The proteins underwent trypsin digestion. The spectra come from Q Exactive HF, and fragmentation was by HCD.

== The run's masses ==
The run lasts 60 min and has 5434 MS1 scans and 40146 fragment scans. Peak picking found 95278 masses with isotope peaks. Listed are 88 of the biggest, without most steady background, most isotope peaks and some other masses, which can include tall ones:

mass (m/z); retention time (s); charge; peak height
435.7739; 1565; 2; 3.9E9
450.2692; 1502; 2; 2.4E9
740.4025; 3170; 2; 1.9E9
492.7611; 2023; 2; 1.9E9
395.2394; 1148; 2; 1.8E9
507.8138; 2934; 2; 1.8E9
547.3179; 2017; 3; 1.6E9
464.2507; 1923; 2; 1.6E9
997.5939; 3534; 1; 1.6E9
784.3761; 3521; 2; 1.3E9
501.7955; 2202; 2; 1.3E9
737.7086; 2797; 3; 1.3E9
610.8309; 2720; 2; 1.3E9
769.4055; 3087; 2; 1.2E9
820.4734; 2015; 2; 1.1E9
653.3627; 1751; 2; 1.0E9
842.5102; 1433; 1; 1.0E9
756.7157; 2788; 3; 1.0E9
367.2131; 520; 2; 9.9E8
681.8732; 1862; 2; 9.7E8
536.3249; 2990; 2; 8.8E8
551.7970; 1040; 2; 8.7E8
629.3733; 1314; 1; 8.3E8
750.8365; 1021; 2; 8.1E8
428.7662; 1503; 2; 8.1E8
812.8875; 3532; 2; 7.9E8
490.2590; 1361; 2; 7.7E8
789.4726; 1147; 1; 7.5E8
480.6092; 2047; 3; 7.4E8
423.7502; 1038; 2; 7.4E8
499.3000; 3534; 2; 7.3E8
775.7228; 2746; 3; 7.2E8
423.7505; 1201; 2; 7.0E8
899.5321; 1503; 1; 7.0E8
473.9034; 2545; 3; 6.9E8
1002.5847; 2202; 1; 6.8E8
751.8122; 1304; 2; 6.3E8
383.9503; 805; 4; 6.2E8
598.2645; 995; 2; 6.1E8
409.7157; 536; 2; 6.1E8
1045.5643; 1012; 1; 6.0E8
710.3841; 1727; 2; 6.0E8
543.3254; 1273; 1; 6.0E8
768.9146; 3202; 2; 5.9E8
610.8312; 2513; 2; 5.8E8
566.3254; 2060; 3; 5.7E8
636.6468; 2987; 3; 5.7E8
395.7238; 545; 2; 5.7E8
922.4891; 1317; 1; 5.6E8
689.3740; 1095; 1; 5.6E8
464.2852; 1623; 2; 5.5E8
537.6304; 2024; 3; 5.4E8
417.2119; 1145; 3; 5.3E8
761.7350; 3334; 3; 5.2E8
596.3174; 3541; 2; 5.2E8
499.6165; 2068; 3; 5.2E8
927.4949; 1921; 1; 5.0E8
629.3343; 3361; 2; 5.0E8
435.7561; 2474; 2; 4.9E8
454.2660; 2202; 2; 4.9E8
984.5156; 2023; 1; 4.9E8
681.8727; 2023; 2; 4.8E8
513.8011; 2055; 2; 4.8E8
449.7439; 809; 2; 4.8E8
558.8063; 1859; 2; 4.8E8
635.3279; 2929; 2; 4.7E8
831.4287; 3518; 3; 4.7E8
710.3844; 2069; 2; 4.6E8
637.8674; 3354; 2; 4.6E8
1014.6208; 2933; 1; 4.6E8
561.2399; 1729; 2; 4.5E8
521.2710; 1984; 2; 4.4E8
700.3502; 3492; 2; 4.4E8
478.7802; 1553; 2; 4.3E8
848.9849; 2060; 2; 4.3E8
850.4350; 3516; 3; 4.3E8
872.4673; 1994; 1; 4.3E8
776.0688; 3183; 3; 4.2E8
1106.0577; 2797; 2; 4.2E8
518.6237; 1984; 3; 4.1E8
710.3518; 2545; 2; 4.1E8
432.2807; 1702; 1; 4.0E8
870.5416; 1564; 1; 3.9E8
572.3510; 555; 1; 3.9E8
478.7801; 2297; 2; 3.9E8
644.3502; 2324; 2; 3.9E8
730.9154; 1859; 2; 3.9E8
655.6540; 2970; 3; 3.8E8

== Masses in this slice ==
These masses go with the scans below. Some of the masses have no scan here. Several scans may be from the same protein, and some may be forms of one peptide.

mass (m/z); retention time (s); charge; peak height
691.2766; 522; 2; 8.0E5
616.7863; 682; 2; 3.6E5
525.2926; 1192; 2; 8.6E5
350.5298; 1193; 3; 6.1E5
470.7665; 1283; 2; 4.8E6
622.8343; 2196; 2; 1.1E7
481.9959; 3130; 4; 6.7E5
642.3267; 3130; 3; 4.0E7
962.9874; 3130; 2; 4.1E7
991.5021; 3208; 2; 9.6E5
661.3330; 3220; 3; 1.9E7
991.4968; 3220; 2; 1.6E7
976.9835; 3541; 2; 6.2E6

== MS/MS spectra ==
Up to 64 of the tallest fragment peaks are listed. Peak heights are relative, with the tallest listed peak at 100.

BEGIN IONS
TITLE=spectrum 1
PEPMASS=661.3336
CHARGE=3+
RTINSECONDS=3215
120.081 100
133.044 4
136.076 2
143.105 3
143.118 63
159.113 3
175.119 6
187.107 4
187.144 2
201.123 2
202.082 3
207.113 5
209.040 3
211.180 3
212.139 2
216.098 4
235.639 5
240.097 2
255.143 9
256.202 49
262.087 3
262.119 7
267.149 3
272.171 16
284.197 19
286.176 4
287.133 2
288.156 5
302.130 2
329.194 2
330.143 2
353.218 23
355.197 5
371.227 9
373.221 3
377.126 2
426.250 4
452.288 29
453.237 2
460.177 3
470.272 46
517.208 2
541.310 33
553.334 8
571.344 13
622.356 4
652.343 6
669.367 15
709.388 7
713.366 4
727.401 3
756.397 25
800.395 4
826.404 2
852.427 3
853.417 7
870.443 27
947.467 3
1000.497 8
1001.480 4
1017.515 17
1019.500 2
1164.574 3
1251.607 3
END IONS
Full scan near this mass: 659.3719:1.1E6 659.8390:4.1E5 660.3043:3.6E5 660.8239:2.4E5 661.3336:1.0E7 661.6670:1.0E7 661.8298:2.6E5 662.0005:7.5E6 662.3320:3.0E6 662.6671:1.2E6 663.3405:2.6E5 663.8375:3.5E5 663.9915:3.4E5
Peptide matches: {"(cam)-IISVTC(cam)SFFNSQAPTPR": "moderate, 70%"}
Peak labels:
m/z 120.08: immonium F
m/z 143.12: a1
m/z 256.20: a2
m/z 470.27: y4
m/z 541.31: y5
m/z 452.29: b4-H2O
m/z 870.44: y8
m/z 756.40: y7
m/z 353.22: b3-H2O
m/z 284.20: b2
m/z 1017.52: y9
m/z 272.17: y2
m/z 669.37: y6
m/z 571.34: b5
m/z 371.23: b3
m/z 255.14: y2-NH3
m/z 1000.50: y9-NH3
m/z 553.33: b5-H2O
m/z 853.42: y8-NH3
m/z 262.12: internal FN
m/z 175.12: y1
m/z 652.34: y6-NH3
m/z 235.64: y4^2+
m/z 288.16: internal SVT
m/z 133.04: immonium C(cam)
m/z 800.40: b7-H2O
m/z 216.10: internal SQ
m/z 187.11: internal SV
m/z 713.37: b6-H2O
m/z 1251.61: y11
m/z 262.09: internal TC(cam)
m/z 852.43: y8-H2O
m/z 1164.57: y10
m/z 202.08: internal NS
m/z 159.11: internal SV-CO
m/z 947.47: b8-H2O
m/z 373.22: y3
m/z 330.14: internal NSQ
m/z 287.13: internal SQA
m/z 201.12: internal IS

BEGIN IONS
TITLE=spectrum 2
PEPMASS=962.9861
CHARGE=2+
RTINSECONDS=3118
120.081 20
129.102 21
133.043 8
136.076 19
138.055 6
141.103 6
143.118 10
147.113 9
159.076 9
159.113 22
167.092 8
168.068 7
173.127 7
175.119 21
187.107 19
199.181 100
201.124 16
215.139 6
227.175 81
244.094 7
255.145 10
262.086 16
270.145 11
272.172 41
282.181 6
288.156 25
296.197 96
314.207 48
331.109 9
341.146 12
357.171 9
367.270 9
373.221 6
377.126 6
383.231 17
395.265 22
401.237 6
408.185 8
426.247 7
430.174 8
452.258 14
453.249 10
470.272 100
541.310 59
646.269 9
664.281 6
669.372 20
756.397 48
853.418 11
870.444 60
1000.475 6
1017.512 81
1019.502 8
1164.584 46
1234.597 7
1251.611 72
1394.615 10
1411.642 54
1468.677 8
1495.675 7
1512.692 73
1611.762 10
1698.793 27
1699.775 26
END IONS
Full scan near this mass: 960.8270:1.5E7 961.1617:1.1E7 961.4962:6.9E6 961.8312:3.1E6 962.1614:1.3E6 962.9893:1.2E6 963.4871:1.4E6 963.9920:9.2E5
Peptide matches: {"IISVTC(cam)SFFNSQAPTPR": "very strong, 99%"}
Peak labels:
m/z 470.27: y4
m/z 199.18: a2
m/z 296.20: b3-H2O
m/z 227.18: b2
m/z 1017.51: y9
m/z 1512.69: y13
m/z 1251.61: y11
m/z 870.44: y8
m/z 541.31: y5
m/z 1411.64: y12
m/z 756.40: y7
m/z 314.21: b3
m/z 1164.58: y10
m/z 272.17: y2
m/z 1698.79: y15
m/z 288.16: internal SVT
m/z 395.27: b4-H2O
m/z 159.11: internal SV-CO
m/z 175.12: y1
m/z 120.08: immonium F
m/z 669.37: y6
m/z 187.11: internal SV
m/z 201.12: internal IS
m/z 262.09: internal TC(cam)
m/z 452.26: y4-H2O
m/z 270.15: internal APT
m/z 853.42: y8-NH3
m/z 1611.76: y14
m/z 255.15: y2-NH3
m/z 453.25: y4-NH3
m/z 1394.62: y12-NH3
m/z 133.04: immonium C(cam)
m/z 173.13: internal IS-CO
m/z 1234.60: y11-NH3
m/z 1495.68: y13-NH3
m/z 401.24: internal ISVT
m/z 373.22: y3

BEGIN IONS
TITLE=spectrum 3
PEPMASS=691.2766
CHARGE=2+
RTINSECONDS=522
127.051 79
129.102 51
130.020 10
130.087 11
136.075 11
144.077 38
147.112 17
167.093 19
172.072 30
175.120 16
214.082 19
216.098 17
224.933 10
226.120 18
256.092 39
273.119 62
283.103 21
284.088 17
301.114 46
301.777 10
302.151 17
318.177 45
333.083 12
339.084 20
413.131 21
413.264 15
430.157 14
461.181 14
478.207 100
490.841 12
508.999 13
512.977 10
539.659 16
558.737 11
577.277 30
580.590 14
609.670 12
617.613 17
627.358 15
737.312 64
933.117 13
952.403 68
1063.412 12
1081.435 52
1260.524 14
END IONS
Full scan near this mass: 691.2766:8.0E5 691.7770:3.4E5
Peptide matches: {"NE(cam)ESQC(cam)VC(cam)GNK": "weak, 45%", "(cam)-NEESQC(cam)VC(cam)GNK": "very weak, 35%"}
Peak labels (top candidate):
m/z 478.21: y4
m/z 952.40: y8
m/z 737.31: y6
m/z 273.12: a2
m/z 1081.44: y9
m/z 129.10: y1-H2O
m/z 301.11: b2
m/z 318.18: y3
m/z 144.08: internal GN-CO
m/z 172.07: internal GN
m/z 577.28: y5
m/z 283.10: b2-H2O
m/z 413.13: b3-NH3
m/z 284.09: b2-NH3
m/z 147.11: y1
m/z 216.10: internal SQ
m/z 430.16: b3
m/z 461.18: y4-NH3
m/z 130.09: y1-NH3

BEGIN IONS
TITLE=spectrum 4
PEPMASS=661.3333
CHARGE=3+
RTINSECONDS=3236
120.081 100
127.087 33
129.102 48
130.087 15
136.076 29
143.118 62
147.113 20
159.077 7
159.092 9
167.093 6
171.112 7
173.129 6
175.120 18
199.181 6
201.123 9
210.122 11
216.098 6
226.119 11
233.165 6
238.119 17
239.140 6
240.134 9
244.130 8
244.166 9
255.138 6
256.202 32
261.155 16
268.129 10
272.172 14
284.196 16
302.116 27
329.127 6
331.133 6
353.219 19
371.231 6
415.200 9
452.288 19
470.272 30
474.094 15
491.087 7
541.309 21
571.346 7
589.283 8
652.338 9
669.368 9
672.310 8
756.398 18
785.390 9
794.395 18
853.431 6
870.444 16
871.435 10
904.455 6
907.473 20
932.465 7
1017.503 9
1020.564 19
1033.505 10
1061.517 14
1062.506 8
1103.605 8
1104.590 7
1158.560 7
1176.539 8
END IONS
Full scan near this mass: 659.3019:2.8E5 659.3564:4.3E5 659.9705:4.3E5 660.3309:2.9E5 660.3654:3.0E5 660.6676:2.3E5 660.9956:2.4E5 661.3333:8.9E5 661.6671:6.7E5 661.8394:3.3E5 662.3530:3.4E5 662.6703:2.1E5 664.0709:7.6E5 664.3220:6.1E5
Against scan 2, this peptide measures about 57.02 Da heavier. The peaks in common include that scan's y1, y2, y4, y5, y6, y7, y8 and y9. Shifted by that mass: that scan's b2 to 284.20, b3 to 371.23.
Peptide matches: {"(cam)-IISVTC(cam)SFFNSQAPTPR": "strong, 90%"}
Peak labels:
m/z 120.08: immonium F
m/z 143.12: a1
m/z 256.20: a2
m/z 470.27: y4
m/z 541.31: y5
m/z 452.29: b4-H2O
m/z 353.22: b3-H2O
m/z 756.40: y7
m/z 175.12: y1
m/z 870.44: y8
m/z 284.20: b2
m/z 272.17: y2
m/z 652.34: y6-NH3
m/z 201.12: internal IS
m/z 669.37: y6
m/z 1017.50: y9
m/z 171.11: b1
m/z 571.35: b5
m/z 173.13: internal IS-CO
m/z 216.10: internal SQ
m/z 371.23: b3

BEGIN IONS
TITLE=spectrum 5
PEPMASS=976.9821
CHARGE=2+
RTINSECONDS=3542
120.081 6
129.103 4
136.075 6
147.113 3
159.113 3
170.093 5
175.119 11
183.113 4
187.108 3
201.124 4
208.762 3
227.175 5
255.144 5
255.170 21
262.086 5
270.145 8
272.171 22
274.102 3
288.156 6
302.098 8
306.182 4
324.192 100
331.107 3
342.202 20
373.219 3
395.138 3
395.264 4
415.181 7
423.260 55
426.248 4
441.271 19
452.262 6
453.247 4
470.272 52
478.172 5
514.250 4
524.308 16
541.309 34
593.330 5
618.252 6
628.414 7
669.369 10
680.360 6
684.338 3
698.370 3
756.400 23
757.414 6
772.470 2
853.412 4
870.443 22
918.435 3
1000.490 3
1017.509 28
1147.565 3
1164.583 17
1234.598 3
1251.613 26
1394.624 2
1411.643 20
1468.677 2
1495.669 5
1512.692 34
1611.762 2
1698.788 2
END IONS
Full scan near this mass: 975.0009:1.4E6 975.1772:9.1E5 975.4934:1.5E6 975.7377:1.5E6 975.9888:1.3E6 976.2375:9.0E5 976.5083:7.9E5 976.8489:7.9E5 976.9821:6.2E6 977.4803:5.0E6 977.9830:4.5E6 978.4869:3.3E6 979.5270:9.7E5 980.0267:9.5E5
Relative to scan 2, the neutral mass is about 27.99 Da heavier. Shared peaks include scan 2's y8, y9, y10, y11, y12, y13, y14 and y15. Moved by the same mass: scan 2's b2 to 255.17, b3 to 342.20.
Peptide matches: {"(fo)-IISVTC(cam)SFFNSQAPTPR": "strong, 90%"}
Peak labels:
m/z 324.19: b3-H2O
m/z 423.26: b4-H2O
m/z 470.27: y4
m/z 541.31: y5
m/z 1512.69: y13
m/z 1017.51: y9
m/z 1251.61: y11
m/z 756.40: y7
m/z 272.17: y2
m/z 870.44: y8
m/z 255.17: b2
m/z 342.20: b3
m/z 1411.64: y12
m/z 441.27: b4
m/z 1164.58: y10
m/z 524.31: b5-H2O
m/z 175.12: y1
m/z 669.37: y6
m/z 270.15: internal APT
m/z 120.08: immonium F
m/z 452.26: y4-H2O
m/z 288.16: internal SVT
m/z 227.18: a2
m/z 1495.67: y13-NH3
m/z 262.09: internal TC(cam)
m/z 255.14: y2-NH3
m/z 183.11: internal IS-H2O
m/z 201.12: internal IS
m/z 453.25: y4-NH3
m/z 853.41: y8-NH3
m/z 684.34: b6-H2O
m/z 373.22: y3
m/z 187.11: internal SV
m/z 1000.49: y9-NH3
m/z 159.11: internal SV-CO
m/z 918.44: b8-H2O
m/z 395.14: internal C(cam)SF
m/z 1698.79: y15
m/z 1611.76: y14

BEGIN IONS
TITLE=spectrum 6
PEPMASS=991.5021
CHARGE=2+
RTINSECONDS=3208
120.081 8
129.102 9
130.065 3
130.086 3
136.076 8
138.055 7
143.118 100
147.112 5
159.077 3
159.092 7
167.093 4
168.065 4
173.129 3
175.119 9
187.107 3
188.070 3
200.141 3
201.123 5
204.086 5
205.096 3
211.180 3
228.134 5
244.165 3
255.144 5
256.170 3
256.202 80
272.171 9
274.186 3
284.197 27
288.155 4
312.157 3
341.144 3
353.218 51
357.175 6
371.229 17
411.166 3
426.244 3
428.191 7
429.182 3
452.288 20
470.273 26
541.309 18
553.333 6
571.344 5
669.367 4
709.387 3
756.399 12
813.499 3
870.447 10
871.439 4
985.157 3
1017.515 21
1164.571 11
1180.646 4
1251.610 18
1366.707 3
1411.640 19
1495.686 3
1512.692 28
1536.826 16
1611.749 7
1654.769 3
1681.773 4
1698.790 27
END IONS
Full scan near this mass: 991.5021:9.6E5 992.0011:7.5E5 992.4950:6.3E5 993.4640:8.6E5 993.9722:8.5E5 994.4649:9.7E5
Peptide matches: {"(cam)-IISVTC(cam)SFFNSQAPTPR": "very weak, 35%"}
Peak labels:
m/z 143.12: a1
m/z 256.20: a2
m/z 353.22: b3-H2O
m/z 1698.79: y15
m/z 284.20: b2
m/z 470.27: y4
m/z 1017.52: y9
m/z 452.29: b4-H2O
m/z 1411.64: y12
m/z 541.31: y5
m/z 1251.61: y11
m/z 371.23: b3
m/z 756.40: y7
m/z 1164.57: y10
m/z 870.45: y8
m/z 175.12: y1
m/z 272.17: y2
m/z 120.08: immonium F
m/z 1611.75: y14
m/z 553.33: b5-H2O
m/z 571.34: b5
m/z 255.14: y2-NH3
m/z 201.12: internal IS
m/z 669.37: y6
m/z 288.16: internal SVT
m/z 1681.77: y15-NH3
m/z 187.11: internal SV
m/z 1495.69: b13-NH3
m/z 173.13: internal IS-CO

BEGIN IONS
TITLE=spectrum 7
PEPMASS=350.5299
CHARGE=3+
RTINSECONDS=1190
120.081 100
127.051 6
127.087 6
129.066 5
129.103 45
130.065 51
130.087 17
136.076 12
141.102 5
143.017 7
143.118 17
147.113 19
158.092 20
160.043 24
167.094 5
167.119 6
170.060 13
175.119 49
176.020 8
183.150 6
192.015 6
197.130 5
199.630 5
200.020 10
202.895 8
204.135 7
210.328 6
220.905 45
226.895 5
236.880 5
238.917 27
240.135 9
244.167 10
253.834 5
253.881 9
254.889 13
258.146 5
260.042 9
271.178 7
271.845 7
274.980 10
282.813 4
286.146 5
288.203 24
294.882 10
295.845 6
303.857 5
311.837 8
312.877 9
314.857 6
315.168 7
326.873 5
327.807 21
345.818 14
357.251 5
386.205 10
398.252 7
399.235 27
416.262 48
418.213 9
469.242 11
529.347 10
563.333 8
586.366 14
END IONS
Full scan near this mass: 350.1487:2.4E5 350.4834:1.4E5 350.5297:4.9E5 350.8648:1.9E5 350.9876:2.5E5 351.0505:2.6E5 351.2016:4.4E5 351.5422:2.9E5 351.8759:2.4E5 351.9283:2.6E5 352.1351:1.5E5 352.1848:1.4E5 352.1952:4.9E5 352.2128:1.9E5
Peptide matches: {"KGEATFQLR": "very strong, 99%"}
Peak labels:
m/z 120.08: immonium F
m/z 175.12: y1
m/z 416.26: y3
m/z 399.24: y3-NH3
m/z 288.20: y2
m/z 158.09: y1-NH3
m/z 469.24: b5-H2O
m/z 386.21: b4
m/z 563.33: y4
m/z 398.25: y3-H2O
m/z 315.17: b3
m/z 271.18: y2-NH3

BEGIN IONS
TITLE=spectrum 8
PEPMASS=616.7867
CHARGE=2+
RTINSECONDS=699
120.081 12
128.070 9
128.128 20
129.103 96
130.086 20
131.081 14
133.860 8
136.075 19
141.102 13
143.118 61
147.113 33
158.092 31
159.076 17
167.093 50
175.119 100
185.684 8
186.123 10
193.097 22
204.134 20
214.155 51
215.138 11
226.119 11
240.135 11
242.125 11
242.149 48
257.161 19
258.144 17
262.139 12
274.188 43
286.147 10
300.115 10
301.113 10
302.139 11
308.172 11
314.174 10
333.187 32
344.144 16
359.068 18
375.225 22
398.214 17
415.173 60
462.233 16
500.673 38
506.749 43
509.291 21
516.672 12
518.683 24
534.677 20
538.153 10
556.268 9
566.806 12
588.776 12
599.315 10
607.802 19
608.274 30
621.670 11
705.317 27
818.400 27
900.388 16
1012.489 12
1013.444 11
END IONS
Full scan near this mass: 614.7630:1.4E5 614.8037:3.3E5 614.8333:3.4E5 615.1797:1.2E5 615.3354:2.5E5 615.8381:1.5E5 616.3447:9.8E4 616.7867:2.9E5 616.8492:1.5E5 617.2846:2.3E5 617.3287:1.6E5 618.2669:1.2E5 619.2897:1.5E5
Peptide matches: {"GYH(cam)LNEEGTR": "strong, 90%"}
Peak labels:
m/z 175.12: y1
m/z 415.17: b3
m/z 506.75: y8^2+
m/z 333.19: y3
m/z 158.09: y1-NH3
m/z 608.27: parent-NH3^2+
m/z 818.40: y7
m/z 705.32: y6
m/z 193.10: a2
m/z 136.08: immonium Y
m/z 900.39: b7
m/z 462.23: y4
m/z 1012.49: y8

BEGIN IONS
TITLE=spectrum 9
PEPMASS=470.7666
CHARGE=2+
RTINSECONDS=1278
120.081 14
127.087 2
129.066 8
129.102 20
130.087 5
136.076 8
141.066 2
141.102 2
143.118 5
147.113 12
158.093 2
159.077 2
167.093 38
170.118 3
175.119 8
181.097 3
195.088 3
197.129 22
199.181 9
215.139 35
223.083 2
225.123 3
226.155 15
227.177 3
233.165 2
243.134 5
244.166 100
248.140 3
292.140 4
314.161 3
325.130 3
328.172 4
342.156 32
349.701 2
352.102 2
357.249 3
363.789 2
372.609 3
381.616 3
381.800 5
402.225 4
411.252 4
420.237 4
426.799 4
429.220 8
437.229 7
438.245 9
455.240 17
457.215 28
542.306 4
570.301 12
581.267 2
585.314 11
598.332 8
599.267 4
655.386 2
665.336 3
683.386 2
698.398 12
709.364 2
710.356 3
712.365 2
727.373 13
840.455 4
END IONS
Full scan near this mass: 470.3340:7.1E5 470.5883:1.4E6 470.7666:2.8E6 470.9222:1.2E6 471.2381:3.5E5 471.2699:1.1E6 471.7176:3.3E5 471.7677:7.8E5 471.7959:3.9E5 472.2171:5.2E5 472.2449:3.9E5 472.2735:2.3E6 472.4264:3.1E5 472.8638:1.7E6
Peptide matches: {"EILFH(cam)PK": "strong, 90%"}
Peak labels:
m/z 244.17: y2
m/z 215.14: a2
m/z 129.10: y1-H2O
m/z 455.24: internal LFH(cam)
m/z 226.16: y2-H2O
m/z 120.08: immonium F
m/z 147.11: y1
m/z 698.40: y5
m/z 585.31: y4
m/z 438.25: y3
m/z 130.09: y1-NH3
m/z 243.13: b2
m/z 420.24: y3-H2O
m/z 225.12: b2-H2O
m/z 349.70: y5^2+

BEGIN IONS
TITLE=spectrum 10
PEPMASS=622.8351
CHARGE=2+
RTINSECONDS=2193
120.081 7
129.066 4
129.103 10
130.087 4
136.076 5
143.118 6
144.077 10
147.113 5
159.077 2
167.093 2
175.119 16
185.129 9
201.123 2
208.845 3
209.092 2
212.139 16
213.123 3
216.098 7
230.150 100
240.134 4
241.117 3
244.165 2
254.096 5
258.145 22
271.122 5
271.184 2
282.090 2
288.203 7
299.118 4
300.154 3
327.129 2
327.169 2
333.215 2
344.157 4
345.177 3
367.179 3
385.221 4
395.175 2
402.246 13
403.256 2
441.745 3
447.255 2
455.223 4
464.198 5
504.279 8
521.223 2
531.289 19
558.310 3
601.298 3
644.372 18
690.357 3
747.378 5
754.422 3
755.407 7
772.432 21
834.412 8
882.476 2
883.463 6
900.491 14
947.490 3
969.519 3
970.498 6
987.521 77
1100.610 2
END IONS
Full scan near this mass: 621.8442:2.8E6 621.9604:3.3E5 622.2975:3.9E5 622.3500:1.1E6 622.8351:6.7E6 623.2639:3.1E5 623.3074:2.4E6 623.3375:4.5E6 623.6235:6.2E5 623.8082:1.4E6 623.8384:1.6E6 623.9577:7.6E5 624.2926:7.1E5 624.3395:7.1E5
Peptide matches: {"(cam)-SLSQQIENIR": "moderate, 75%"}
Peak labels:
m/z 230.15: a2
m/z 987.52: y8
m/z 258.15: b2
m/z 772.43: y6
m/z 531.29: y4
m/z 644.37: y5
m/z 175.12: y1
m/z 900.49: y7
m/z 402.25: y3
m/z 216.10: internal SQ
m/z 288.20: y2
m/z 755.41: y6-NH3
m/z 970.50: y8-NH3
m/z 883.46: y7-NH3
m/z 344.16: internal SQQ
m/z 385.22: y3-NH3
m/z 455.22: b4-H2O
m/z 240.13: b2-H2O
m/z 969.52: y8-H2O
m/z 754.42: y6-H2O
m/z 441.75: y7-H2O^2+
m/z 345.18: b3
m/z 601.30: b5
m/z 201.12: internal LS
m/z 882.48: y7-H2O
m/z 1100.61: y9
m/z 327.17: b3-H2O

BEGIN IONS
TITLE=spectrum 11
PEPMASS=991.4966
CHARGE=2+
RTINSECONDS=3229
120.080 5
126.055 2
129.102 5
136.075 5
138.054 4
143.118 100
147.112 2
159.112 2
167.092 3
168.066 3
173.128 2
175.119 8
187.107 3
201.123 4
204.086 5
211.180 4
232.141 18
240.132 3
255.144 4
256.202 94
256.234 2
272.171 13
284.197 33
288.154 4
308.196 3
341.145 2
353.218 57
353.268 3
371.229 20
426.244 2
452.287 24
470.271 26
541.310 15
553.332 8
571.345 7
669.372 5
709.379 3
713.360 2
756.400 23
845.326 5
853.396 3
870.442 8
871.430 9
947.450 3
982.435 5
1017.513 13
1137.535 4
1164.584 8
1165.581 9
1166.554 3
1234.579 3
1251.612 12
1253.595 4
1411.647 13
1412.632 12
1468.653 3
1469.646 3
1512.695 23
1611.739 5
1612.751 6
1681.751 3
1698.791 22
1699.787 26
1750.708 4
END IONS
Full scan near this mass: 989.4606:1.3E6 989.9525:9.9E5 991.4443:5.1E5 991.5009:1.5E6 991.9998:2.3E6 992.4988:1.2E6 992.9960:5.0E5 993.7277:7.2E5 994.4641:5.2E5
The same neutral mass as scan 4, at another charge and at about the same time. The peaks in common include that scan's y1, y2, y4, y5, y6, y7, y8 and y9.
Peptide matches: {"(cam)-IISVTC(cam)SFFNSQAPTPR": "moderate, 70%"}
Peak labels:
m/z 143.12: a1
m/z 256.20: a2
m/z 353.22: b3-H2O
m/z 284.20: b2
m/z 1699.79: y15 13C
m/z 470.27: y4
m/z 452.29: b4-H2O
m/z 756.40: y7
m/z 1698.79: y15
m/z 371.23: b3
m/z 541.31: y5
m/z 1017.51: y9
m/z 1411.65: y12
m/z 272.17: y2
m/z 1251.61: y11
m/z 1165.58: y10 13C
m/z 870.44: y8
m/z 175.12: y1
m/z 553.33: b5-H2O
m/z 1164.58: y10
m/z 571.35: b5
m/z 669.37: y6
m/z 120.08: immonium F
m/z 288.15: internal SVT
m/z 201.12: internal IS
m/z 255.14: y2-NH3
m/z 1681.75: y15-NH3
m/z 1234.58: y11-NH3
m/z 187.11: internal SV
m/z 159.11: internal SV-CO
m/z 173.13: internal IS-CO
m/z 713.36: b6-H2O

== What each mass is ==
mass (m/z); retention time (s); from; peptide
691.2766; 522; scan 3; NE(cam)ESQC(cam)VC(cam)GNK (only a guess)
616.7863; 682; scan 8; GYH(cam)LNEEGTR
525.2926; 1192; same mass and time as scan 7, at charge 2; KGEATFQLR
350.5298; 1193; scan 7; KGEATFQLR
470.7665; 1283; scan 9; EILFH(cam)PK
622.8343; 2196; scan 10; (cam)-SLSQQIENIR (uncertain)
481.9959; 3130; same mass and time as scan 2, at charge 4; IISVTC(cam)SFFNSQAPTPR
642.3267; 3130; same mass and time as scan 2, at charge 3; IISVTC(cam)SFFNSQAPTPR
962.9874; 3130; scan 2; IISVTC(cam)SFFNSQAPTPR
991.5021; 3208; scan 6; (cam)-IISVTC(cam)SFFNSQAPTPR (only a guess)
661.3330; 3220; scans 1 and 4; (cam)-IISVTC(cam)SFFNSQAPTPR
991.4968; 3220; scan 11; (cam)-IISVTC(cam)SFFNSQAPTPR (uncertain)
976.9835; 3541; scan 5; (fo)-IISVTC(cam)SFFNSQAPTPR